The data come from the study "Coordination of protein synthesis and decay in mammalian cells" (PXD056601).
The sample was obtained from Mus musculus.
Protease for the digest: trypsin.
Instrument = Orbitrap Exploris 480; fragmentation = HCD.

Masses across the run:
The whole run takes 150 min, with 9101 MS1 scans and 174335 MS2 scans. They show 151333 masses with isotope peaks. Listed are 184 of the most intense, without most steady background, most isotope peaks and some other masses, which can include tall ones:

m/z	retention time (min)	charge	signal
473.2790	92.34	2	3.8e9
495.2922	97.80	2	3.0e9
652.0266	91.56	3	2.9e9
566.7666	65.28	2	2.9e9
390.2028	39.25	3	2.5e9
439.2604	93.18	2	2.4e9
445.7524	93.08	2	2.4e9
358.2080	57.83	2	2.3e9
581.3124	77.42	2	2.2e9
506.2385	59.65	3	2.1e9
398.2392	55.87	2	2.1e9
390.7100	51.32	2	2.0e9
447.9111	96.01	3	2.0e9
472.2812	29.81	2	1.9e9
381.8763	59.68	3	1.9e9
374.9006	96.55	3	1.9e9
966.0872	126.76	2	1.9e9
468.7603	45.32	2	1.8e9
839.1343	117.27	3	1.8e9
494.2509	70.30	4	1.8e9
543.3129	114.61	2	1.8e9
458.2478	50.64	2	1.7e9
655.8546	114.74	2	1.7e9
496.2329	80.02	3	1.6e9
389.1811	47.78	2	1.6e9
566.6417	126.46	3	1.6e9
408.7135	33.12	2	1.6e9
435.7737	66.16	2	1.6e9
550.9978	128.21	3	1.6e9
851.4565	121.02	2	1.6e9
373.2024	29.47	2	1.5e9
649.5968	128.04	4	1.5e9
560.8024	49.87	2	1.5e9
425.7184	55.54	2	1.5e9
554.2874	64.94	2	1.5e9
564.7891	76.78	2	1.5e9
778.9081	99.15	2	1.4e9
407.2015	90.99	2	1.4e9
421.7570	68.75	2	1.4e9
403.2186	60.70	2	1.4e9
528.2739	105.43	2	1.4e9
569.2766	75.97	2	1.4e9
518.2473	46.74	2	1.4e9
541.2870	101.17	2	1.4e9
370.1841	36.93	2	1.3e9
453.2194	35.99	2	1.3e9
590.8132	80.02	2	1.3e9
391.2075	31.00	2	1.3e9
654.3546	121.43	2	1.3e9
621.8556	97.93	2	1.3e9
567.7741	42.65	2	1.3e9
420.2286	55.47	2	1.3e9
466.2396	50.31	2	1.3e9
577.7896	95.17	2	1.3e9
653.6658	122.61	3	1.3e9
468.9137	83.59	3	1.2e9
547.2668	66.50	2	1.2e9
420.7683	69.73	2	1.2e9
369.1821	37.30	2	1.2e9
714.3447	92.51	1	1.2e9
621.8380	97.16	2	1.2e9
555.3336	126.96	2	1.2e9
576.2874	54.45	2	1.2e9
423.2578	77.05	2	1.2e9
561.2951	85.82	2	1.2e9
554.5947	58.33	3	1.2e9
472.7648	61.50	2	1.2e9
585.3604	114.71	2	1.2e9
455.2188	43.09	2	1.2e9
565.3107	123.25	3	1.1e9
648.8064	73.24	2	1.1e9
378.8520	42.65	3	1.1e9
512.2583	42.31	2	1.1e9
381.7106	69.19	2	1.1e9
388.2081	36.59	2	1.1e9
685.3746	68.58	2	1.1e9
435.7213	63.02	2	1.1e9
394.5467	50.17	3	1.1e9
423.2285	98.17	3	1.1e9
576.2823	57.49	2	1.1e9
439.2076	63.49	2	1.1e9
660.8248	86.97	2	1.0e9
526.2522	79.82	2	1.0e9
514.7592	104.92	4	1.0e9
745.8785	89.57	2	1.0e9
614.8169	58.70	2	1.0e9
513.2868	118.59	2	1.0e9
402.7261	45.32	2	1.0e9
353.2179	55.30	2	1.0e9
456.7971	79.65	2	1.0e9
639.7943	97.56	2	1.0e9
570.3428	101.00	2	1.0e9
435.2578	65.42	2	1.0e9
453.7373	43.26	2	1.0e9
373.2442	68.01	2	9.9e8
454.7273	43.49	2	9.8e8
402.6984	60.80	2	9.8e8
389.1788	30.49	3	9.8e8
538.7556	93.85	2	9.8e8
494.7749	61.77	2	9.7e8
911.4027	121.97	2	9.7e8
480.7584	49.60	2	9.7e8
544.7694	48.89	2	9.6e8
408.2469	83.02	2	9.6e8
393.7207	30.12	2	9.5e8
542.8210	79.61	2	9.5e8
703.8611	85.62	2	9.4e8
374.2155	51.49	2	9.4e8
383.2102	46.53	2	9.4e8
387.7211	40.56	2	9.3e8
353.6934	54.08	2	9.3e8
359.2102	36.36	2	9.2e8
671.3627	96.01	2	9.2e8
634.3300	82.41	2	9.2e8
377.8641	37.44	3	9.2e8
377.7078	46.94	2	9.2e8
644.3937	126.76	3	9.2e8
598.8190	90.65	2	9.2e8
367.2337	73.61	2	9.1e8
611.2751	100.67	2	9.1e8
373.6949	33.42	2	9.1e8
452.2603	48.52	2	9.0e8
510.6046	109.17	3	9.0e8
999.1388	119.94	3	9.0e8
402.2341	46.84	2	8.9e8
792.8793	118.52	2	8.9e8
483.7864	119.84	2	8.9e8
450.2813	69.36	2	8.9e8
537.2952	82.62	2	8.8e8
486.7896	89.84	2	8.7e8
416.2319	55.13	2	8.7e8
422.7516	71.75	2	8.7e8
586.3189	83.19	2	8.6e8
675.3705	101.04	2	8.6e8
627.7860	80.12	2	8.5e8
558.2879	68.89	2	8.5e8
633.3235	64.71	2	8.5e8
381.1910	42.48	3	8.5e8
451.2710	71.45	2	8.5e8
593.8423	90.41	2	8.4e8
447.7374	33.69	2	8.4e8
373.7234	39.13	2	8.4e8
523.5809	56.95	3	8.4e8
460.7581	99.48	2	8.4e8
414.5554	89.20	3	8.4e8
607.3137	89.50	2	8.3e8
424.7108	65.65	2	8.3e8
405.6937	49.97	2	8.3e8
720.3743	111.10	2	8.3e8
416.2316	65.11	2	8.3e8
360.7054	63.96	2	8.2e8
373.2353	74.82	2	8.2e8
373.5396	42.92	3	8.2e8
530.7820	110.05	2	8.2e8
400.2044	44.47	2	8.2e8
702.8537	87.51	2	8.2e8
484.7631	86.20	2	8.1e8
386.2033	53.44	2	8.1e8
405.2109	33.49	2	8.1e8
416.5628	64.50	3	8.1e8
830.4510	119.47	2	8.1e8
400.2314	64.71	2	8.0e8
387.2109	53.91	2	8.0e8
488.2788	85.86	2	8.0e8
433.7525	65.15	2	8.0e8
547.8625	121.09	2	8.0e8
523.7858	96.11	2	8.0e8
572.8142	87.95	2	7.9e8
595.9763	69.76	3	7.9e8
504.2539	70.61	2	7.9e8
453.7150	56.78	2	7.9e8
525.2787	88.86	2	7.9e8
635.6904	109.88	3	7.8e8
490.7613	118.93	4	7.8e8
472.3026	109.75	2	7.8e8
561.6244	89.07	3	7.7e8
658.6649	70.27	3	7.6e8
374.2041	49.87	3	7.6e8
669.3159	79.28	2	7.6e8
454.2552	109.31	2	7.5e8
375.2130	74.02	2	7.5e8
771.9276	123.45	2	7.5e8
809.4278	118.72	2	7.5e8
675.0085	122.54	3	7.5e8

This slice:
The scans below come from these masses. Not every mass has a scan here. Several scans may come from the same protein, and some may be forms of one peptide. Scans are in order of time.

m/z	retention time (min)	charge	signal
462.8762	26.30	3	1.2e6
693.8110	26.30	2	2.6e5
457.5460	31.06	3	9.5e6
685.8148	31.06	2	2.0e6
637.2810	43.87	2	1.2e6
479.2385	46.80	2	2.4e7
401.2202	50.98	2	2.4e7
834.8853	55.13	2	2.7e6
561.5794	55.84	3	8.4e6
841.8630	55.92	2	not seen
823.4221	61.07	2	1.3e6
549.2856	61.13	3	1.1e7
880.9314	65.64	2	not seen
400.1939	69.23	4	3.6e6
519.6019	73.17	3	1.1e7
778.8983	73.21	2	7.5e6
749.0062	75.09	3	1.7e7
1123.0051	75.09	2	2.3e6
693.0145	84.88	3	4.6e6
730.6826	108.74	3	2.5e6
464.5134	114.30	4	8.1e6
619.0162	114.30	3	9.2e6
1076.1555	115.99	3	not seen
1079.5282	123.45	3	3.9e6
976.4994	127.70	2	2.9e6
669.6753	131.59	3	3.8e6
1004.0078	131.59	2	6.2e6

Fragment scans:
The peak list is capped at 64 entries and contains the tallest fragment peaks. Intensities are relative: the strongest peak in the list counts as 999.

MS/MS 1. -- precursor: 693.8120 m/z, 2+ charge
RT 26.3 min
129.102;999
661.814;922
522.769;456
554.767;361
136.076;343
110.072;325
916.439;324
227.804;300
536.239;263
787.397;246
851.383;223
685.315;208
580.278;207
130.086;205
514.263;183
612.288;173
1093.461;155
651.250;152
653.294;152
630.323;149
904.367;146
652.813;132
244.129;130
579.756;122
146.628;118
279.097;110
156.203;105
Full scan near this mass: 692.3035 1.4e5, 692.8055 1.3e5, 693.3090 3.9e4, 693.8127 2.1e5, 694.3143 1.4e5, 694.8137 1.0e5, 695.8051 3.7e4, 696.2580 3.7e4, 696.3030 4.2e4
ID: YDKEDKENAM(ox)K - 0.99
From: DNA (cytosine-5)-methyltransferase 1 (Dnmt1, P13864)
Fragment matches: y1-H2O (129.102); y1-NH3 (130.086); imm. Y (136.076); b2 (279.097); y9-CH4SO++ (522.769); b4 (536.239); y9++ (554.767); y10-CH4SO++ (580.278); y10++ (612.288); b5 (651.250); parent-CH4SO++ (661.814); y7-CH4SO (787.397); y7 (851.383); y8-CH4SO (916.439); b9 (1093.461)

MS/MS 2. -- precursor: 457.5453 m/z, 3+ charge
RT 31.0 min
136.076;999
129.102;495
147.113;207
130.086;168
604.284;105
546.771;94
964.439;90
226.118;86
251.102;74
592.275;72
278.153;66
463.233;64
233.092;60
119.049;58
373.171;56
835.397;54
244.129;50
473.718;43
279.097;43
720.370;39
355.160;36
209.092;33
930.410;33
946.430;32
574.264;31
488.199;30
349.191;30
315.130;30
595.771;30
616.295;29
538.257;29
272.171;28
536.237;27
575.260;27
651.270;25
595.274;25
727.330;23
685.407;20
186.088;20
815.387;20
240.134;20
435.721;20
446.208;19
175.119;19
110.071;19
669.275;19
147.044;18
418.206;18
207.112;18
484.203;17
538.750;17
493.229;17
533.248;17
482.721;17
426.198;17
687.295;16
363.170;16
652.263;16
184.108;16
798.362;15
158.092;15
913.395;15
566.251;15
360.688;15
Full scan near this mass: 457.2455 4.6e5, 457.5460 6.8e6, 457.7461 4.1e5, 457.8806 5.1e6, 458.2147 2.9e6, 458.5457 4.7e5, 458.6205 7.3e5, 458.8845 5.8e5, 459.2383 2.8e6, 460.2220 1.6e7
Compared with scan 1, the neutral mass is about 16.00 Da lighter. Recurring here: scan 1's b2 and b4. Moved by the same mass, divided by the ion's charge: scan 1's y7 to 835.397, y9++ to 546.771, y10++ to 604.284.
ID: YDKEDKENAMK - 0.99
From: DNA (cytosine-5)-methyltransferase 1 (Dnmt1, P13864)
Fragment matches: y1-H2O (129.102); y1-NH3 (130.086); imm. Y (136.076); y1 (147.113); NA-CO internal (158.092); NA internal (186.088); DK internal (244.129); a2 (251.102); y2 (278.153); b2 (279.097); ENA internal (315.130); y3 (349.191); DKE-H2O internal (355.160); y6++ (360.688); DKE internal (373.171); y7++ (418.206); y4-NH3 (446.208); y4 (463.233); y8-H2O++ (473.718); y8++ (482.721); DKED internal (488.199); b4 (536.237); y9-NH3++ (538.257); y9++ (546.771); y5-H2O (574.264); y5 (592.275); y10-H2O++ (595.274); y10-NH3++ (595.771); y10++ (604.284); y6 (720.370); y7 (835.397); y8-H2O (946.430); y8 (964.439)

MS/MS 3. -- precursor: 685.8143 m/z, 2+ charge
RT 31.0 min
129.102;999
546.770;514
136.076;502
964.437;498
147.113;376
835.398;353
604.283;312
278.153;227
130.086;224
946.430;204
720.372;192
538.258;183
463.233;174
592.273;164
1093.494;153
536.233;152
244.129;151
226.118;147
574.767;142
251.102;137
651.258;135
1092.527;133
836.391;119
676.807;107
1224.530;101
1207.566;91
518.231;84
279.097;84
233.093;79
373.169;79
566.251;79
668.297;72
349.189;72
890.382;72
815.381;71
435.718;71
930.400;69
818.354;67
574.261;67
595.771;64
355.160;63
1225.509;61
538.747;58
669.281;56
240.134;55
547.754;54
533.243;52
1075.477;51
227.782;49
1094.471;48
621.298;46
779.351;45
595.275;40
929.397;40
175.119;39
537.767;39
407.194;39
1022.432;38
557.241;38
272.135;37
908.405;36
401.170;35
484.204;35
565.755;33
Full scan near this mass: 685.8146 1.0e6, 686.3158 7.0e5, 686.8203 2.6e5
The same neutral mass as scan 2, in a different charge state and at about the same time. Recurring here: that scan's y3, y4, y5, y6, y7, y8, y9++ and y10++.
ID: YDKEDKENAMK - 0.99
From: DNA (cytosine-5)-methyltransferase 1 (Dnmt1, P13864)
Fragment matches: y1-H2O (129.102); y1-NH3 (130.086); imm. Y (136.076); y1 (147.113); DK internal (244.129); a2 (251.102); y2 (278.153); b2 (279.097); y3 (349.189); DKE-H2O internal (355.160); DKE internal (373.169); b3 (407.194); y4 (463.233); b4-H2O (518.231); b4 (536.233); y9-H2O++ (537.767); y9-NH3++ (538.258); y9++ (546.770); y5-H2O (574.261); y5 (592.273); y10-H2O++ (595.275); y10-NH3++ (595.771); y10++ (604.283); b5 (651.258); parent-H2O++ (676.807); y6 (720.372); b6 (779.351); y7 (835.398); b7-H2O (890.382); b7 (908.405); y8-H2O (946.430); y8 (964.437); b8 (1022.432); b9-H2O (1075.477); y9 (1092.527); b9 (1093.494); y10 (1207.566); b10 (1224.530)

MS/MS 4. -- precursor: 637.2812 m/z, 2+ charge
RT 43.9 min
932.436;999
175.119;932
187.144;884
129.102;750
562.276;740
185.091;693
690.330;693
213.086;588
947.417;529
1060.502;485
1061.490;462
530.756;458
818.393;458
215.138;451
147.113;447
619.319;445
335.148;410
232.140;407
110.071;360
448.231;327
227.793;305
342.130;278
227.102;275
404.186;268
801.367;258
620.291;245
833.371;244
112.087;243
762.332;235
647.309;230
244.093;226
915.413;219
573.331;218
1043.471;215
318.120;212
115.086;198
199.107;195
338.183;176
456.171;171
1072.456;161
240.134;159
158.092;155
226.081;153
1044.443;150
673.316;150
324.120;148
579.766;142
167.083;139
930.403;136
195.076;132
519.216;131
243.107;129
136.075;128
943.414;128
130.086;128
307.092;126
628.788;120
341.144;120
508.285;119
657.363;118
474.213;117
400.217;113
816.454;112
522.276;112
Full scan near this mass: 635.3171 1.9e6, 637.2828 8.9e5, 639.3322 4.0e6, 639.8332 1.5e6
ID: DPENQQNLC(cam)R - 0.99
From: single-stranded DNA cytosine deaminase (Apobec3, B9ZZS2)
Fragment matches: imm. R-NH3 (112.087); y1-NH3 (158.092); y1 (175.119); a2 (185.091); b2-H2O (195.076); PE-CO internal (199.107); b2 (213.086); EN-H2O internal (226.081); PE internal (227.102); NQ internal (243.107); EN internal (244.093); y2-NH3 (318.120); b3-H2O (324.120); y2 (335.148); PEN internal (341.144); b3 (342.130); y3 (448.231); b4 (456.171); y4 (562.276); y9++ (579.766); y5-NH3 (673.316); y5 (690.330); y6-NH3 (801.367); y6 (818.393); y7-NH3 (915.413); y7 (932.436); y8-H2O (1043.471); y8-NH3 (1044.443); y8 (1061.490)
Further peaks fit a co-eluting peptide: TIINADKDGDGR/2 at m/z 637.82, with b2 (215.138); y2 (232.140); y4 (404.186); y5 (519.216); y6 (647.309); y7 (762.332); y8 (833.371); y9 (947.417); y10 (1060.502)

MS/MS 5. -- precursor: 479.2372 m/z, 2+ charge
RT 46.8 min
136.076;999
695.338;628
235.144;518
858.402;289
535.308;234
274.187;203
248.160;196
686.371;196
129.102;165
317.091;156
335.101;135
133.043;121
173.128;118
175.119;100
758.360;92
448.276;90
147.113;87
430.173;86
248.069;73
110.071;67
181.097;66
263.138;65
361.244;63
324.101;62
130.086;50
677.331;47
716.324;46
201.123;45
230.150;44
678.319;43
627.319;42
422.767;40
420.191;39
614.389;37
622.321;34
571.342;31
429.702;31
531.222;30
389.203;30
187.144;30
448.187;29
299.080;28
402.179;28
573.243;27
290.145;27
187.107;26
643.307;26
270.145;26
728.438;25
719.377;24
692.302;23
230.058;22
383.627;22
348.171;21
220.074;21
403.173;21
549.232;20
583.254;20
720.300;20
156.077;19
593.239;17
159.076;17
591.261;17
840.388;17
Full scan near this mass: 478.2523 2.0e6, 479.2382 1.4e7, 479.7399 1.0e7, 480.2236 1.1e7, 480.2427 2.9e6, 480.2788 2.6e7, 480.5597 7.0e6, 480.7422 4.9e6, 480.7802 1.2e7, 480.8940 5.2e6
ID: VYC(cam)SSITK - 0.99
From: DNA (cytosine-5)-methyltransferase 1 (Dnmt1, P13864)
Fragment matches: y1-H2O (129.102); y1-NH3 (130.086); imm. C(cam) (133.043); imm. Y (136.076); y1 (147.113); SI-CO internal (173.128); SI internal (201.123); C(cam)S-CO internal (220.074); C(cam)S-H2O internal (230.058); y2-H2O (230.150); a2 (235.144); C(cam)S internal (248.069); y2 (248.160); b2 (263.138); C(cam)SS-H2O internal (317.091); YC(cam) internal (324.101); C(cam)SS internal (335.101); y6++ (348.171); y3 (361.244); SSIT internal (389.203); y7++ (429.702); C(cam)SSI internal (448.187); y4 (448.276); y5 (535.308); y6-H2O (677.331); b6-H2O (692.302); y6 (695.338); y7-H2O (840.388); y7 (858.402)

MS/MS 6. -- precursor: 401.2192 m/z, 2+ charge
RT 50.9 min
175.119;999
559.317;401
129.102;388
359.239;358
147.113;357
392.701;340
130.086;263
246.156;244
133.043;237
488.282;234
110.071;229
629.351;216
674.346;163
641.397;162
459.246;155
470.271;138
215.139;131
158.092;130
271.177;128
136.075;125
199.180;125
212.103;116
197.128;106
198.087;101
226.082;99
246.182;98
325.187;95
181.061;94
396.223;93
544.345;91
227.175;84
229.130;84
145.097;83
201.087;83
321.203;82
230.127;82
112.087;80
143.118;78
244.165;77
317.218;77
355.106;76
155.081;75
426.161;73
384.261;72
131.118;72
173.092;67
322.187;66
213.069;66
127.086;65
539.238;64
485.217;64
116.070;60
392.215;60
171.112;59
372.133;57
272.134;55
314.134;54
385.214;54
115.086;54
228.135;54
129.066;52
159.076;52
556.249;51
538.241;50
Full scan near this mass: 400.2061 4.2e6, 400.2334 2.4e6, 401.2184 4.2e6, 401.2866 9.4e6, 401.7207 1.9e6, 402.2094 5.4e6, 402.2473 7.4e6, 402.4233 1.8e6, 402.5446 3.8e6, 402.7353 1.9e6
ID: C(cam)PNLAVK - 0.99
From: DNA (cytosine-5)-methyltransferase 1 (Dnmt1, P13864)
Fragment matches: y1-H2O (129.102); y1-NH3 (130.086); a1 (133.043); y1 (147.113); y2 (246.182); y3 (317.218); y6++ (321.203); PNL internal (325.187); b3-NH3 (355.106); b3 (372.133); parent-H2O++ (392.215); parent-NH3++ (392.701); PNLA internal (396.223); b4 (485.217); b5-H2O (538.241); y5 (544.345); b5 (556.249); y6 (641.397)

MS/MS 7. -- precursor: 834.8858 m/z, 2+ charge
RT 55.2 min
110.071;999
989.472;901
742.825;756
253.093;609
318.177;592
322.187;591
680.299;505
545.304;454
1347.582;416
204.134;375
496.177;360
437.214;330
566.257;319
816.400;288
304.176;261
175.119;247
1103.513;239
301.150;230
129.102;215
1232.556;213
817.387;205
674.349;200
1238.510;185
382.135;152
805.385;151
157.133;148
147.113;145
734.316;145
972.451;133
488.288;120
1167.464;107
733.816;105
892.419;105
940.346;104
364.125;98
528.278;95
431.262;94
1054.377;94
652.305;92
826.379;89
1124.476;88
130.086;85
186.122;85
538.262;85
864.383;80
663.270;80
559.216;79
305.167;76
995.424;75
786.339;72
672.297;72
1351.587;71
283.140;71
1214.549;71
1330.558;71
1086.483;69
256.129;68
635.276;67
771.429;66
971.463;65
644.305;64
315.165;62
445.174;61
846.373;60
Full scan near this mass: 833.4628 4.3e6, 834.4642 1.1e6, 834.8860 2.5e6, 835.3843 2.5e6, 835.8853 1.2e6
ID: AIHDENPSMEGGINGK - 0.99
From: DNA (cytosine-5)-methyltransferase 1 (Dnmt1, P13864)
Fragment matches: imm. H (110.071); y1-H2O (129.102); y1-NH3 (130.086); y1 (147.113); a2 (157.133); y2-H2O (186.122); y2 (204.134); HD internal (253.093); y3-NH3 (301.150); b3-H2O (304.176); y3 (318.177); b3 (322.187); HDE-H2O internal (364.125); HDE internal (382.135); y4 (431.262); b4 (437.214); PSME internal (445.174); y5 (488.288); HDEN internal (496.177); y6-NH3 (528.278); a5 (538.262); y6 (545.304); PSMEGG internal (559.216); b5 (566.257); a6 (652.305); b6-NH3 (663.270); y7 (674.349); b6 (680.299); y14-H2O++ (733.816); y14-NH3++ (734.316); y14++ (742.825); y8 (805.385); parent-NH3++ (826.379); b8-H2O (846.373); b8 (864.383); y9 (892.419); y10-H2O (971.463); y10-NH3 (972.451); y10 (989.472); b9 (995.424); y11-NH3 (1086.483); y11 (1103.513); b10 (1124.476); y12-H2O (1214.549); y12 (1232.556); b12 (1238.510); y13-NH3 (1330.558); y13 (1347.582); b13 (1351.587)

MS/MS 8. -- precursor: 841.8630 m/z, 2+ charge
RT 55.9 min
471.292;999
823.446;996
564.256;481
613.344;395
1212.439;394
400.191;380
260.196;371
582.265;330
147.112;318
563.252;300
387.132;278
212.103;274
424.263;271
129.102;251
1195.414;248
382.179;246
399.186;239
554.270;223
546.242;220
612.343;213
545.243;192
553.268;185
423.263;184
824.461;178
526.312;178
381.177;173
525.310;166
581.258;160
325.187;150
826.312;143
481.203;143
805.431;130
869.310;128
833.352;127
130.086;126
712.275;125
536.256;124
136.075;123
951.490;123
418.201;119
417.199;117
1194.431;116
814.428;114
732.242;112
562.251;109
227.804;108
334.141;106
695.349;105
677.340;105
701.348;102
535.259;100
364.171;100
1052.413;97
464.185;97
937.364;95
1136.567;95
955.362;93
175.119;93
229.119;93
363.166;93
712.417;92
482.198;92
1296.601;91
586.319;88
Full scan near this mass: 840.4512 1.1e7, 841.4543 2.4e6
ID: C(cam)PEC(cam)GQHLDDPNLK - 0.99
From: DNA (cytosine-5)-methyltransferase 1 (Dnmt1, P13864)
Fragment matches: y1-H2O (129.102); y1-NH3 (130.086); y1 (147.112); y2 (260.196); PNL internal (325.187); b3 (387.132); y4 (471.292); HLDD internal (481.203); y5 (586.319); y6 (701.348); b12++ (712.275); b6 (732.242); y7 (814.428); parent-NH3++ (833.352); b7 (869.310); y8 (951.490); y10 (1136.567); b10-H2O (1194.431); b10-NH3 (1195.414); b10 (1212.439); y11 (1296.601)

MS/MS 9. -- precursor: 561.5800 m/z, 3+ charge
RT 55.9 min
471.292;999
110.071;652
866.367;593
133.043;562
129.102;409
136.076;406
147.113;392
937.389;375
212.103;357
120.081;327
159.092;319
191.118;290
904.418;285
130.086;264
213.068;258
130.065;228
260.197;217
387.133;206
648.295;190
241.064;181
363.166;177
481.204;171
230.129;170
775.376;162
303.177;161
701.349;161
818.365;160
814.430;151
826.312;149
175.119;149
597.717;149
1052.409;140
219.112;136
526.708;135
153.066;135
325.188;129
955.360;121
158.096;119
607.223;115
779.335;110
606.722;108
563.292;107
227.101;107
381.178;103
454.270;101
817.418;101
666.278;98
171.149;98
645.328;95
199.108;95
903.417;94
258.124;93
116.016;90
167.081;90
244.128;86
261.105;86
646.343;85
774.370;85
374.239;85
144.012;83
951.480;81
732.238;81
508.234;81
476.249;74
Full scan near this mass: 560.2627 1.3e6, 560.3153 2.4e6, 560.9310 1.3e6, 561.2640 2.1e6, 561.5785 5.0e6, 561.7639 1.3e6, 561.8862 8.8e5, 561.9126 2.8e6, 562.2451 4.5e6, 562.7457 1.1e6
The same neutral mass as scan 8, in a different charge state and at about the same time. Recurring here: that scan's b3, b6, y1, y2, y4, y6, y7 and y8.
ID: C(cam)PEC(cam)GQHLDDPNLK - 0.99
From: DNA (cytosine-5)-methyltransferase 1 (Dnmt1, P13864)
Fragment matches: imm. H (110.071); y1-H2O (129.102); y1-NH3 (130.086); a1 (133.043); y1 (147.113); y2 (260.197); PNL internal (325.188); y3 (374.239); b3 (387.133); y4-NH3 (454.270); y4 (471.292); y8++ (476.249); HLDD internal (481.204); y13+++ (508.234); b10-H2O++ (597.717); b10++ (606.722); b10++ iso1 (607.223); y6 (701.349); b6 (732.238); y7 (814.430); y8 (951.480)

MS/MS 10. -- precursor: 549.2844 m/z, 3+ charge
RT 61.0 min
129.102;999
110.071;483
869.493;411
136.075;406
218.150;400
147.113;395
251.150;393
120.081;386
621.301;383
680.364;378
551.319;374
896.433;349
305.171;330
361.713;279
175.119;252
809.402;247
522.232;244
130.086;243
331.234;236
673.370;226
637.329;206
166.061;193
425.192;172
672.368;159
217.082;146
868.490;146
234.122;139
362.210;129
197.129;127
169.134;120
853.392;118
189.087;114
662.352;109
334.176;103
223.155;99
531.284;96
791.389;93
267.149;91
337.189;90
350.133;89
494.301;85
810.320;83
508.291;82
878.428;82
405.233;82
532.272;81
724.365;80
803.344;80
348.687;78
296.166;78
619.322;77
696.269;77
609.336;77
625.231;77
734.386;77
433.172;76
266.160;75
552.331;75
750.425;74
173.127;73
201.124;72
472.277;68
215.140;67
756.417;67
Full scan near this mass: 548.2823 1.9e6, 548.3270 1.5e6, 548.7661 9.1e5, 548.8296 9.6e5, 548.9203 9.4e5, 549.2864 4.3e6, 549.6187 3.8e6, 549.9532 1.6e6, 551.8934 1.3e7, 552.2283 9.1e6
ID: LHKEELSEEGYLAK - 0.99
From: DNA (cytosine-5)-methyltransferase 1 (Dnmt1, P13864)
Fragment matches: imm. H (110.071); y1-H2O (129.102); y1-NH3 (130.086); imm. Y (136.075); y1 (147.113); SE-CO internal (189.087); y2-NH3 (201.124); SE internal (217.082); y2 (218.150); a2 (223.155); b2 (251.150); HK internal (266.160); y3 (331.234); GYL internal (334.176); EGY internal (350.133); y4 (494.301); b4 (508.291); y5 (551.319); a5 (609.336); b5-H2O (619.322); b5 (637.329); y6-H2O (662.352); y6 (680.364); y7-H2O (791.389); y7 (809.402); y8-H2O (878.428); y8 (896.433)

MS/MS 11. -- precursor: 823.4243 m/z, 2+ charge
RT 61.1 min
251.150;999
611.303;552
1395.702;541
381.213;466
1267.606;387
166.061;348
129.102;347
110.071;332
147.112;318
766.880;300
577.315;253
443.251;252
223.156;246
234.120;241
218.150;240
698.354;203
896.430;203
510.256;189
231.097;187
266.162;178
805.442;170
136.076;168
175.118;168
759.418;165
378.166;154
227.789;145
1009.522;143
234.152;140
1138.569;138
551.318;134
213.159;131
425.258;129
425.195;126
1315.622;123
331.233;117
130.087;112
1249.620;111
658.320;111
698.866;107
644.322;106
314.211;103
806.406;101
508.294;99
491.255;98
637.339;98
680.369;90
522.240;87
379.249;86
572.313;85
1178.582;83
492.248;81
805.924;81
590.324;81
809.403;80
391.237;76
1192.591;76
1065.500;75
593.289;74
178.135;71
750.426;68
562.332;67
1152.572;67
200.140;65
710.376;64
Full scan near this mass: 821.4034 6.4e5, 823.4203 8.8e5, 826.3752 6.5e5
Same neutral mass as scan 10, in a different charge state and at about the same time. Shared peaks include scan 10's b5, y1, y2, y3, y5, y6, y7 and y8.
ID: LHKEELSEEGYLAK - 0.99
From: DNA (cytosine-5)-methyltransferase 1 (Dnmt1, P13864)
Fragment matches: imm. H (110.071); y1-H2O (129.102); y1-NH3 (130.087); imm. Y (136.076); y1 (147.112); y2-H2O (200.140); y2 (218.150); a2 (223.156); b2 (251.150); HK internal (266.162); y3-NH3 (314.211); y3 (331.233); b3 (379.249); b4-NH3 (491.255); b4 (508.294); y5 (551.318); b5 (637.339); b11++ (658.320); y6 (680.369); y12++ (698.354); b6 (750.426); y13++ (766.880); y7 (809.403); y8 (896.430); y9 (1009.522); y10 (1138.569); b10 (1152.572); y11 (1267.606); b11 (1315.622); y12 (1395.702)

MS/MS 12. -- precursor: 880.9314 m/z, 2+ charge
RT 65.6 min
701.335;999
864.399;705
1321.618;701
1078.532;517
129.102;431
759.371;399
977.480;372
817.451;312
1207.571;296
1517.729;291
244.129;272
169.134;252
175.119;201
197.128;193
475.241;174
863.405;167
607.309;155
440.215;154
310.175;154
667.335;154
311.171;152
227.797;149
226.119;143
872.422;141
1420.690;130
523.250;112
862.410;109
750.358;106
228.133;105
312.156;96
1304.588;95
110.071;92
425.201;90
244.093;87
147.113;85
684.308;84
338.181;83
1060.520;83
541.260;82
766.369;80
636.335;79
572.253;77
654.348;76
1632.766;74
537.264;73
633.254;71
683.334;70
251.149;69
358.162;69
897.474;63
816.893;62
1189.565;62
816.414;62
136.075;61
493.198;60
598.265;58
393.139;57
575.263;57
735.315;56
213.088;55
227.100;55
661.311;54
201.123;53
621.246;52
ID: KDPVNETLYPEHYR - 0.99
From: DNA (cytosine-5)-methyltransferase 1 (Dnmt1, P13864)
Fragment matches: imm. H (110.071); imm. Y (136.075); PV-CO internal (169.134); y1 (175.119); PV internal (197.128); DP internal (213.088); b2-H2O (226.119); b2-NH3 (227.100); NE internal (244.093); b2 (244.129); PVN internal (311.171); DPV internal (312.156); y2 (338.181); PVNE internal (440.215); y3 (475.241); b5-NH3 (537.264); PVNET internal (541.260); PVNETL internal (654.348); y10++ (661.311); b6 (683.334); y5-NH3 (684.308); y5 (701.335); y12-H2O++ (750.358); y12++ (759.371); b7-H2O (766.369); y13++ (816.893); y6 (864.399); parent-NH3++ (872.422); b8 (897.474); y7 (977.480); b9 (1060.520); y8 (1078.532); y9-H2O (1189.565); y9 (1207.571); y10-NH3 (1304.588); y10 (1321.618); y11 (1420.690); y12 (1517.729); y13 (1632.766)

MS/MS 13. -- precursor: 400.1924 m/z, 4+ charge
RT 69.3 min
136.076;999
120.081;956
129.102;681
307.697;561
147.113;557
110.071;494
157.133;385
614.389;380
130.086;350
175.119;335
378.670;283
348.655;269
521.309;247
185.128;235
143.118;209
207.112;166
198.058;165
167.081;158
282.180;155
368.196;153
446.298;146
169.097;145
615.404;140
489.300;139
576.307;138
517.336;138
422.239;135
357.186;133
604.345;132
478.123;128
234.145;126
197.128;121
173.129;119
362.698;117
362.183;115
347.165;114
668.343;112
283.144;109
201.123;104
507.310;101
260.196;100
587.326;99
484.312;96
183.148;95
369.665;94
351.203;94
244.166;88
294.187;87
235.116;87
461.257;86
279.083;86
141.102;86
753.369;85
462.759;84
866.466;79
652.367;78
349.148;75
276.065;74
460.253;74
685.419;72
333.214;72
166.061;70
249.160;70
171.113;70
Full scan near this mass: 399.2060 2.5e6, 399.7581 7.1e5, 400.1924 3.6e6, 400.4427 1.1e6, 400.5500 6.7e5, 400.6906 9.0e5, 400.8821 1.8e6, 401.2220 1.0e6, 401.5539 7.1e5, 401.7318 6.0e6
ID: DC(cam)DSPVSLHHGVFK - 0.99
From: single-stranded DNA cytosine deaminase (Apobec3, B9ZZS2)
Fragment matches: imm. H (110.071); imm. F (120.081); y1-H2O (129.102); y1-NH3 (130.086); y1 (147.113); y3++ (197.128); b2 (276.065); y6++ (362.698); y8++ (462.759); b4 (478.123); y5 (587.326)

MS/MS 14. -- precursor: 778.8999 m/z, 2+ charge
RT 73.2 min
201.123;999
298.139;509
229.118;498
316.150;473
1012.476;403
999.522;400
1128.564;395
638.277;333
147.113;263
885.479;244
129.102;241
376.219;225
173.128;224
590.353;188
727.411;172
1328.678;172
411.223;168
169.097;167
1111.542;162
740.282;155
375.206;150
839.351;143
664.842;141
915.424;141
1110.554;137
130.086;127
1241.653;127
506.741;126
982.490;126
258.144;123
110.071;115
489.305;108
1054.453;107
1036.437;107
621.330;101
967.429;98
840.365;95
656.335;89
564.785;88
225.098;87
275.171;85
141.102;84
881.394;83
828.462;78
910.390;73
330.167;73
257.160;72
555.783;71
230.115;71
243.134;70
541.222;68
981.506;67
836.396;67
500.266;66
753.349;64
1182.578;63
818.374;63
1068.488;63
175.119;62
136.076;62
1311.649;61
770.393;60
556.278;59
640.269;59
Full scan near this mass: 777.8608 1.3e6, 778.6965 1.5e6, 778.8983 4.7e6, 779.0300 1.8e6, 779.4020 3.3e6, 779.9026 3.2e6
ID: DLSLENGTHTLTQK - 0.99
From: DNA (cytosine-5)-methyltransferase 1 (Dnmt1, P13864)
Fragment matches: imm. H (110.071); y1-H2O (129.102); y1-NH3 (130.086); y1 (147.113); a2 (201.123); b2 (229.118); TQ internal (230.115); LE internal (243.134); y2-H2O (257.160); y2-NH3 (258.144); y2 (275.171); b3-H2O (298.139); b3 (316.150); SLE internal (330.167); y3 (376.219); b4-H2O (411.223); y4 (489.305); y9++ (500.266); y10-H2O++ (555.783); y10-NH3++ (556.278); y10++ (564.785); y5 (590.353); y11++ (621.330); y12-NH3++ (656.335); y12++ (664.842); y6 (727.411); parent-NH3++ (770.393); y7 (828.462); y8 (885.479); y9-H2O (981.506); y9-NH3 (982.490); y9 (999.522); b10 (1068.488); y10-H2O (1110.554); y10-NH3 (1111.542); y10 (1128.564); y11 (1241.653); y12-NH3 (1311.649); y12 (1328.678)
Further peaks fit a co-eluting peptide: SHVEDGDVAGSPAVPPAEQDPMK/3 at m/z 778.36, with b2 (225.098); y3 (375.206); b7 (740.282); y7 (818.374); b8 (839.351); b9 (910.390); y8 (915.424); y9 (1012.476); y11 (1182.578)

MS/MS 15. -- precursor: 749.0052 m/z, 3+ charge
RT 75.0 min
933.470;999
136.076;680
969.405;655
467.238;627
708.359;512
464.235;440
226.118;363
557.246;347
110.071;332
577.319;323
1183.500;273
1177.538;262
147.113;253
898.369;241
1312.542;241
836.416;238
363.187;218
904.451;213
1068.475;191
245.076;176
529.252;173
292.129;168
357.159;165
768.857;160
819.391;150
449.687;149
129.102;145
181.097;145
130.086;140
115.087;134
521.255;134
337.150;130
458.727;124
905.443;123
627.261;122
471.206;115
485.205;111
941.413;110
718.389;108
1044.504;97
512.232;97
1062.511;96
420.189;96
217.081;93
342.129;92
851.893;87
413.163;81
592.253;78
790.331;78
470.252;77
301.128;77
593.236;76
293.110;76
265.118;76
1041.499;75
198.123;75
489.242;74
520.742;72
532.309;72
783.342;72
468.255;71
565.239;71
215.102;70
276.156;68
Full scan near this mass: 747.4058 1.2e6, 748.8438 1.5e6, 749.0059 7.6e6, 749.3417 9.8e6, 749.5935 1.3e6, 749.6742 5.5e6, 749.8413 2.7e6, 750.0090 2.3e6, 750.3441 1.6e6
ID: YQQHPEDAVDEPQMLTSEK - 0.99
From: DNA (cytosine-5)-methyltransferase 1 (Dnmt1, P13864)
Fragment matches: imm. H (110.071); y1-H2O (129.102); y1-NH3 (130.086); imm. Y (136.076); y1 (147.113); PQ-CO internal (198.123); VD internal (215.102); SE internal (217.081); PQ internal (226.118); ED internal (245.076); y2 (276.156); b2 (292.129); PED internal (342.129); PQM internal (357.159); y3 (363.187); PEDA internal (413.163); b3 (420.189); b7++ (449.687); y8-NH3++ (458.727); y4 (464.235); y8++ (467.238); b8++ (485.205); PEDAV internal (512.232); a4 (529.252); b4 (557.246); y5 (577.319); b10++ (592.253); PEDAVD internal (627.261); y6 (708.359); b6 (783.342); y7-NH3 (819.391); y7 (836.416); b7 (898.369); y8 (933.470); a8 (941.413); b8 (969.405); y9-H2O (1044.504); y9 (1062.511); b9 (1068.475); y10 (1177.538); b10 (1183.500); b11 (1312.542)

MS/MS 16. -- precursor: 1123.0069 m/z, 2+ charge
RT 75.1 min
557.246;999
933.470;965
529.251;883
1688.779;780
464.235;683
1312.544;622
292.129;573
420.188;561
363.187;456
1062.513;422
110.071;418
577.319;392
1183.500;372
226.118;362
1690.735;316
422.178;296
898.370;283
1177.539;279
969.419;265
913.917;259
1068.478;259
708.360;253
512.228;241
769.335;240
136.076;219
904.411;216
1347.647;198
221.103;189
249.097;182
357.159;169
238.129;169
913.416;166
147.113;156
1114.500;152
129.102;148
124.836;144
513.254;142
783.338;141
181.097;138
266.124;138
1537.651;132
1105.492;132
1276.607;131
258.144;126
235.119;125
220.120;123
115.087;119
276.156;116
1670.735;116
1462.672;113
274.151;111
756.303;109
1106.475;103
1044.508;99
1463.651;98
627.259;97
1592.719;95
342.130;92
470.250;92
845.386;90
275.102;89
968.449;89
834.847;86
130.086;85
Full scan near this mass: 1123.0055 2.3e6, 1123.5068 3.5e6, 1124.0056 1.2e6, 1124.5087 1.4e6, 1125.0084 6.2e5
Same neutral mass as scan 15, in a different charge state and at about the same time. Shared peaks include scan 15's y2, y3, y4, y5, y6, y8, y9 and y10.
ID: YQQHPEDAVDEPQMLTSEK - 0.99
From: DNA (cytosine-5)-methyltransferase 1 (Dnmt1, P13864)
Fragment matches: imm. H (110.071); y1-H2O (129.102); y1-NH3 (130.086); imm. Y (136.076); y1 (147.113); PQ internal (226.118); HP internal (235.119); QH-CO internal (238.129); y2-H2O (258.144); QH internal (266.124); b2-NH3 (275.102); y2 (276.156); b2 (292.129); PED internal (342.130); PQM internal (357.159); y3 (363.187); b3 (420.188); y4 (464.235); a4 (529.251); b4 (557.246); y5 (577.319); PEDAVD internal (627.259); y6 (708.360); b13++ (769.335); b6 (783.338); b14++ (834.847); b7 (898.370); y16-H2O++ (904.411); y16++ (913.416); y16++ iso1 (913.917); y8 (933.470); y17-H2O++ (968.449); y9-H2O (1044.508); y9 (1062.513); b9 (1068.478); parent-NH3++ (1114.500); y10 (1177.539); b10 (1183.500); y11 (1276.607); b11 (1312.544); y12 (1347.647); y13 (1462.672); b13 (1537.651); y15 (1688.779)

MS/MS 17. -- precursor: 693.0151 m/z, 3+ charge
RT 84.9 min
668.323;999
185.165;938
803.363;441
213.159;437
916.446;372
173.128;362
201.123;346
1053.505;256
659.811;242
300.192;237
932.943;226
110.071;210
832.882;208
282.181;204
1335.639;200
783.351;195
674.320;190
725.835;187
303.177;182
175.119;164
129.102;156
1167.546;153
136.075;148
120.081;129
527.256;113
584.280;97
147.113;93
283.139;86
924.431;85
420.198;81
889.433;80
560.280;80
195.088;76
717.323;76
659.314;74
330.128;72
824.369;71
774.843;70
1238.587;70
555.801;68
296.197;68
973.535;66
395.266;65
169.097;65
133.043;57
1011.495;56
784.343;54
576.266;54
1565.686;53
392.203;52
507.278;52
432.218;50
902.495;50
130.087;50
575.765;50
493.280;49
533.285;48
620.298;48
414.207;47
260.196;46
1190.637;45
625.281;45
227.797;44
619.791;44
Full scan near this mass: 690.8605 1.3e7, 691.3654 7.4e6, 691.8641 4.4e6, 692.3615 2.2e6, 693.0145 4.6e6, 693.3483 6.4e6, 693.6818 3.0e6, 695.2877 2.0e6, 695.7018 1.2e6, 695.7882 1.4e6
ID: VLSLVDDPANHIENQEQR - 0.99
From: Large ribosomal subunit protein mL37 (Mrpl37, Q921S7)
Fragment matches: imm. H (110.071); PA internal (169.097); LS-CO internal (173.128); y1 (175.119); a2 (185.165); LS internal (201.123); b2 (213.159); b3-H2O (282.181); PAN internal (283.139); b3 (300.192); y2 (303.177); VDD internal (330.128); b4-H2O (395.266); y3-H2O (414.207); PANH internal (420.198); y3 (432.218); y8++ (527.256); PANHI internal (533.285); y4 (560.280); y9-NH3++ (575.765); y9-NH3++ iso1 (576.266); y9++ (584.280); y10++ (619.791); y10++ iso1 (620.298); y11-H2O++ (659.314); y11-NH3++ (659.811); y11++ (668.323); y5 (674.320); y12-NH3++ (717.323); y12++ (725.835); y13-NH3++ (774.843); y13++ (783.351); y6 (803.363); y14-NH3++ (824.369); y14++ (832.882); y15++ (889.433); y7 (916.446); y16-NH3++ (924.431); y16++ (932.943); y8 (1053.505); y9 (1167.546); y10 (1238.587); y11 (1335.639); y13 (1565.686)

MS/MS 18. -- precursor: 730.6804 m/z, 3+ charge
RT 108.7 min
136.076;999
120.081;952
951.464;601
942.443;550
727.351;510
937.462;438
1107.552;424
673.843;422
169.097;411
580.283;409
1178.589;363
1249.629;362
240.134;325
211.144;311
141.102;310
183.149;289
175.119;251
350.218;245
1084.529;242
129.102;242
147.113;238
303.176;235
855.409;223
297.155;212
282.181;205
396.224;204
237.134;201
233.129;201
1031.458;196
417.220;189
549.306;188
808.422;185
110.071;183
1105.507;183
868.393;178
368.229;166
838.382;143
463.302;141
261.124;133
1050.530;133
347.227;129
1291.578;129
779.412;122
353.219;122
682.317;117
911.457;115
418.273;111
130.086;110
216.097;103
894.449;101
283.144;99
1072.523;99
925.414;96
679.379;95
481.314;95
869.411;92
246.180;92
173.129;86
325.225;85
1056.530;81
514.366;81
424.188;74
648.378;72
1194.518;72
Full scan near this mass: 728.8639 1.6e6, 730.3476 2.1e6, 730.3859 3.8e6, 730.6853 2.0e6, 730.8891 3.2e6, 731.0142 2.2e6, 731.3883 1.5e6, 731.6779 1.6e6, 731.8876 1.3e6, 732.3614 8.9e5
ID: VHLLSEEEFYSQFYNQR via the M+1 peak - 0.99
From: single-stranded DNA cytosine deaminase (Apobec3, B9ZZS2)
Fragment matches: imm. H (110.071); imm. F (120.081); imm. Y (136.076); y1 (175.119); SQ internal (216.097); b2 (237.134); y2 (303.176); b3 (350.218); y3 (417.220); b4 (463.302); y4 (580.283); b6 (679.379); y5 (727.351); b7 (808.422); y6-NH3 (838.382); y6 (855.409); y7-NH3 (925.414); b8 (937.462); y7 (942.443); a9 (1056.530); b9 (1084.529); y8 (1105.507)

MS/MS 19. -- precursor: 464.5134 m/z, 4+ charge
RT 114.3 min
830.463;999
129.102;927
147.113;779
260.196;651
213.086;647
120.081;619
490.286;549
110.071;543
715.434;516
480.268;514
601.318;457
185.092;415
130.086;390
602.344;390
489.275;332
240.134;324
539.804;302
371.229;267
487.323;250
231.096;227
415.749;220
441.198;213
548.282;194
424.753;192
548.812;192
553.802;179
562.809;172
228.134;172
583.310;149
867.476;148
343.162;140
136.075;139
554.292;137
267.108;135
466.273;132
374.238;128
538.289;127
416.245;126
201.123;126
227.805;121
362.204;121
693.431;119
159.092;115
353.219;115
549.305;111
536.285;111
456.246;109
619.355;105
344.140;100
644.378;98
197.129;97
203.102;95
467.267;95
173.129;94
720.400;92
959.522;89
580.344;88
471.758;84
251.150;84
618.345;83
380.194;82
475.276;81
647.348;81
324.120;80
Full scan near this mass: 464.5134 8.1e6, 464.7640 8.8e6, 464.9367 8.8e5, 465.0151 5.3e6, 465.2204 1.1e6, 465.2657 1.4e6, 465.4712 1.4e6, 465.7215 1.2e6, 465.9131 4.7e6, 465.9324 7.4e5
ID: EKLNLLHEFLQTEIK - 0.99
From: DNA (cytosine-5)-methyltransferase 1 (Dnmt1, P13864)
Fragment matches: imm. H (110.071); imm. F (120.081); y1-H2O (129.102); y1-NH3 (130.086); y1 (147.113); TE-CO internal (203.102); TE-H2O internal (213.086); LN internal (228.134); TE internal (231.096); b2-H2O (240.134); LH internal (251.150); y2 (260.196); HE internal (267.108); b3-H2O (353.219); b3 (371.229); LHE internal (380.194); b7-H2O++ (415.749); b7++ (424.753); b8-H2O++ (480.268); b8++ (489.275); y4 (490.286); b9-H2O++ (553.802); b9-NH3++ (554.292); b9++ (562.809); b5-H2O (580.344); y5-NH3 (601.318); y5 (618.345); b10++ (619.355); b6-H2O (693.431); b8-H2O (959.522)

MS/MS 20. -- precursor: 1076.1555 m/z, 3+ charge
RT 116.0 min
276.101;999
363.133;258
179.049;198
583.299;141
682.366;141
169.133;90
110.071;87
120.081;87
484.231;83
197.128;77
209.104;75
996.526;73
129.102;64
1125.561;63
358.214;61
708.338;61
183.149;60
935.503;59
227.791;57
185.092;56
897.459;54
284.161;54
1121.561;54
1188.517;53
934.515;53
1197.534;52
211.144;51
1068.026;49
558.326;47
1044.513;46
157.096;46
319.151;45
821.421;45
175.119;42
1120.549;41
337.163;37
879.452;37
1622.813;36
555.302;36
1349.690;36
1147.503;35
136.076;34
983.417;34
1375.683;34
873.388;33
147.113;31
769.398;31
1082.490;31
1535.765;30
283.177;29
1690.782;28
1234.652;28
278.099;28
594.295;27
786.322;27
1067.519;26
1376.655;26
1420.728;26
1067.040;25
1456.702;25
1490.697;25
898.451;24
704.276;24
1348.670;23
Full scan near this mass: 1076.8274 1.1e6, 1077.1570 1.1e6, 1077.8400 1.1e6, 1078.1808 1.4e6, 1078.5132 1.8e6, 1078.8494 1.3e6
ID: HAQFVVSQVESYDEAKDDDETPIFLSPC(cam) - 0.99
From: DNA (cytosine-5)-methyltransferase 1 (Dnmt1, P13864)
Fragment matches: imm. H (110.071); imm. F (120.081); imm. Y (136.076); SP-CO internal (157.096); y1 (179.049); PI-CO internal (183.149); SP internal (185.092); b2 (209.104); PI internal (211.144); y2 (276.101); b3-H2O (319.151); b3 (337.163); PIF internal (358.214); y3 (363.133); b4 (484.231); a5 (555.302); PIFLS internal (558.326); b5 (583.299); b6 (682.366); b7 (769.398); b8-H2O (879.452); b8 (897.459); b9 (996.526); b19++ (1082.490); b10 (1125.561); b21-H2O++ (1188.517); b21++ (1197.534); b12 (1375.683); b13 (1490.697); b15 (1690.782)

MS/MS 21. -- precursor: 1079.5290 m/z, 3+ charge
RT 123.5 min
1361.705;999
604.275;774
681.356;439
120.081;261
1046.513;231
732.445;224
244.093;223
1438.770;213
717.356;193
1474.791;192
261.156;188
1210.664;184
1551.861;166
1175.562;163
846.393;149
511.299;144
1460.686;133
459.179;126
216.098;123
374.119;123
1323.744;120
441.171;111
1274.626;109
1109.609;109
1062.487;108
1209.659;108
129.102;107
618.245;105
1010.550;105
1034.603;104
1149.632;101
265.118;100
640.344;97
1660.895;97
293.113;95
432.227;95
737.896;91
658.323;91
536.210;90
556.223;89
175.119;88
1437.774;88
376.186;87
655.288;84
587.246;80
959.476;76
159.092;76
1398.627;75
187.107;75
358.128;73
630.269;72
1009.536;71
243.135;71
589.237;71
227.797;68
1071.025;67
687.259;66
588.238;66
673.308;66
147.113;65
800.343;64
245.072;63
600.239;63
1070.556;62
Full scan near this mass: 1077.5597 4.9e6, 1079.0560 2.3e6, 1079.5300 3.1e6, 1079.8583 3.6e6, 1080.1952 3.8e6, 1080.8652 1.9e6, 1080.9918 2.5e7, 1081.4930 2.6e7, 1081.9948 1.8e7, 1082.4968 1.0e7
ID: VSIDEEMLEVGDC(cam)VSVIPDDSSKPLYLAR - 0.90
From: DNA (cytosine-5)-methyltransferase 1 (Dnmt1, P13864)
Fragment matches: y1 (175.119); b2 (187.107); DEE internal (374.119); PDDSSK internal (630.269); b6-H2O (655.288); b6 (673.308); y12++ (681.356); y6 (732.445); y13++ (737.896); y9 (1034.603); y19++ (1046.513); y10 (1149.632); y12 (1361.705); y26-NH3++ (1460.686); y13 (1474.791); y15 (1660.895)

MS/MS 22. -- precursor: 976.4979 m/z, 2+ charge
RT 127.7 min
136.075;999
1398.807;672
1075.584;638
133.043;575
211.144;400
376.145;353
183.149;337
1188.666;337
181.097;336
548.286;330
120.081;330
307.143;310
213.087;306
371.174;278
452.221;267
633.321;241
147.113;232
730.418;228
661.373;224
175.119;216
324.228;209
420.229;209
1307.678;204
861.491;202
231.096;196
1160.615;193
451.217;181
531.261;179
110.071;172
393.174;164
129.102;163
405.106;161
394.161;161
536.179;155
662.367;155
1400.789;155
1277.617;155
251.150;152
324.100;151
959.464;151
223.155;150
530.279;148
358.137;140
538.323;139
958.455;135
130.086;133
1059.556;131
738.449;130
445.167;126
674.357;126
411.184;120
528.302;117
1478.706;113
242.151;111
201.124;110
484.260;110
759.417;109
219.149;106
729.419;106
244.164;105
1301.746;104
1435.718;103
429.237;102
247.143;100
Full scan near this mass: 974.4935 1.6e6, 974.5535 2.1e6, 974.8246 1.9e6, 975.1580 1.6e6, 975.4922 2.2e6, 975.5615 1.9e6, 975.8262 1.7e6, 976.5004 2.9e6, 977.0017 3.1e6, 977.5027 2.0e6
ID: ETYC(cam)PLIVDSLIQLC(cam)K - 0.99
From: Large ribosomal subunit protein mL37 (Mrpl37, Q921S7)
Fragment matches: y1-H2O (129.102); y1-NH3 (130.086); imm. C(cam) (133.043); imm. Y (136.075); y1 (147.113); PL-CO internal (183.149); SL internal (201.124); PL internal (211.144); b2-H2O (213.087); b2 (231.096); IQ internal (242.151); y2 (307.143); YC(cam) internal (324.100); PLI internal (324.228); C(cam)PL internal (371.174); b3-H2O (376.145); b3 (394.161); y3 (420.229); DSLI internal (429.237); C(cam)PLI internal (484.260); y4-H2O (530.279); y4-NH3 (531.261); b4-H2O (536.179); PLIVD internal (538.323); y4 (548.286); y5 (661.373); y7 (861.491); b8-H2O (958.455); b8-H2O iso1 (959.464); y9 (1075.584); y10 (1188.666); y11 (1301.746); y12 (1398.807)
Further peaks fit a co-eluting peptide: DEC(cam)LQFTANALALAMER/2 at m/z 976.97, with y1 (175.119); b3 (405.106); y10 (1059.556); y11 (1160.615); y12 (1307.678)

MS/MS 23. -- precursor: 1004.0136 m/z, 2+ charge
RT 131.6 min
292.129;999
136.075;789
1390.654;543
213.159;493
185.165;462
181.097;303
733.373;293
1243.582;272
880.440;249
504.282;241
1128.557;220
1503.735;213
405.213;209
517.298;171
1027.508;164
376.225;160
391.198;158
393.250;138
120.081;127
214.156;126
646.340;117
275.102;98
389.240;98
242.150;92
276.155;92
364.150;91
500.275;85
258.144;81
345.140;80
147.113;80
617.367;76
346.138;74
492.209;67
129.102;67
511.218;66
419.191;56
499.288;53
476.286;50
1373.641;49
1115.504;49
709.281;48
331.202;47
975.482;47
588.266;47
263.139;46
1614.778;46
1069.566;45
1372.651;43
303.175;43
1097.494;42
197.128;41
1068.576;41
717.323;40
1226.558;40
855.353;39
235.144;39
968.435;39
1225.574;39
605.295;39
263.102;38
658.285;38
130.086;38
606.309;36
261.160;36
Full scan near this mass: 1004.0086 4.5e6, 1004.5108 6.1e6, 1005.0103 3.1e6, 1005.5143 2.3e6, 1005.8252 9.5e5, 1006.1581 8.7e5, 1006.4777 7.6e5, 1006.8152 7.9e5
ID: LVYQIFDTFFSEQIEK - 0.99
From: DNA (cytosine-5)-methyltransferase 1 (Dnmt1, P13864)
Fragment matches: imm. F (120.081); y1-H2O (129.102); y1-NH3 (130.086); imm. Y (136.075); y1 (147.113); a2 (185.165); b2 (213.159); QI-CO internal (214.156); VY-CO internal (235.144); QI internal (242.150); y2-H2O (258.144); IF internal (261.160); FD internal (263.102); VY internal (263.139); y2 (276.155); YQ internal (292.129); SEQ internal (345.140); FDT-H2O internal (346.138); FDT internal (364.150); b3 (376.225); y3 (389.240); VYQ internal (391.198); YQI internal (405.213); a4 (476.286); FSEQ internal (492.209); y4-H2O (499.288); y4-NH3 (500.275); b4 (504.282); FDTF internal (511.218); y4 (517.298); b5 (617.367); y5 (646.340); y6 (733.373); y7 (880.440); y8 (1027.508); y9 (1128.557); y10-H2O (1225.574); y10-NH3 (1226.558); y10 (1243.582); y11-H2O (1372.651); y11 (1390.654); y12 (1503.735); y13-NH3 (1614.778)

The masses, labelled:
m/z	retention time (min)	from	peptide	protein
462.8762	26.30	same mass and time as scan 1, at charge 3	YDKEDKENAM(ox)K	Dnmt1
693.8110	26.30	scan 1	YDKEDKENAM(ox)K	Dnmt1
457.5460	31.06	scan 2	YDKEDKENAMK	Dnmt1
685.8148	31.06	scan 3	YDKEDKENAMK	Dnmt1
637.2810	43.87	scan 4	DPENQQNLC(cam)R	Apobec3
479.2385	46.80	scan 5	VYC(cam)SSITK	Dnmt1
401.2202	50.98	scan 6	C(cam)PNLAVK	Dnmt1
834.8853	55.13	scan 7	AIHDENPSMEGGINGK	Dnmt1
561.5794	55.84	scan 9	C(cam)PEC(cam)GQHLDDPNLK	Dnmt1
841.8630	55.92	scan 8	C(cam)PEC(cam)GQHLDDPNLK	Dnmt1
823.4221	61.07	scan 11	LHKEELSEEGYLAK	Dnmt1
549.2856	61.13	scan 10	LHKEELSEEGYLAK	Dnmt1
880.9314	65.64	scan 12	KDPVNETLYPEHYR	Dnmt1
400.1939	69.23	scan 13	DC(cam)DSPVSLHHGVFK	Apobec3
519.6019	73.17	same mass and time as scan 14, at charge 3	DLSLENGTHTLTQK	Dnmt1
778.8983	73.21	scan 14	DLSLENGTHTLTQK	Dnmt1
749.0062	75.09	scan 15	YQQHPEDAVDEPQMLTSEK	Dnmt1
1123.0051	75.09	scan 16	YQQHPEDAVDEPQMLTSEK	Dnmt1
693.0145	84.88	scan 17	VLSLVDDPANHIENQEQR	Mrpl37
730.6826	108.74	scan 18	VHLLSEEEFYSQFYNQR via the M+1 peak	Apobec3
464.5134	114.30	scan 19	EKLNLLHEFLQTEIK	Dnmt1
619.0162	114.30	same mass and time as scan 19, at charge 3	EKLNLLHEFLQTEIK	Dnmt1
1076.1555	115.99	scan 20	HAQFVVSQVESYDEAKDDDETPIFLSPC(cam)	Dnmt1
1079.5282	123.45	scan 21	VSIDEEMLEVGDC(cam)VSVIPDDSSKPLYLAR	Dnmt1
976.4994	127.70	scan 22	ETYC(cam)PLIVDSLIQLC(cam)K	Mrpl37
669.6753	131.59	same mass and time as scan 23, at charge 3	LVYQIFDTFFSEQIEK	Dnmt1
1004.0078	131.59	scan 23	LVYQIFDTFFSEQIEK	Dnmt1

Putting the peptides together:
- Scans 1, 2, 3, 5, 6, 7, 8, 9, 10, 11, 12, 14, 15, 16, 19, 20, 21 and 23: 13 peptides of DNA (cytosine-5)-methyltransferase 1 (Dnmt1, P13864). These scans cover residues 44-58, 68-81, 89-102, 359-391, 447-462, 559-586, 626-652, 694-700, 753-781, 925-932 and 965-978 of its 1620 residues.
- Scans 4, 13 and 18: 3 peptides of single-stranded DNA cytosine deaminase (Apobec3, B9ZZS2). These scans cover residues 52-65, 136-145 and 233-249 of its 429 residues.
- Scans 17 and 22: 2 peptides of Large ribosomal subunit protein mL37 (Mrpl37, Q921S7). These scans cover residues 136-153 and 174-189 of its 423 residues.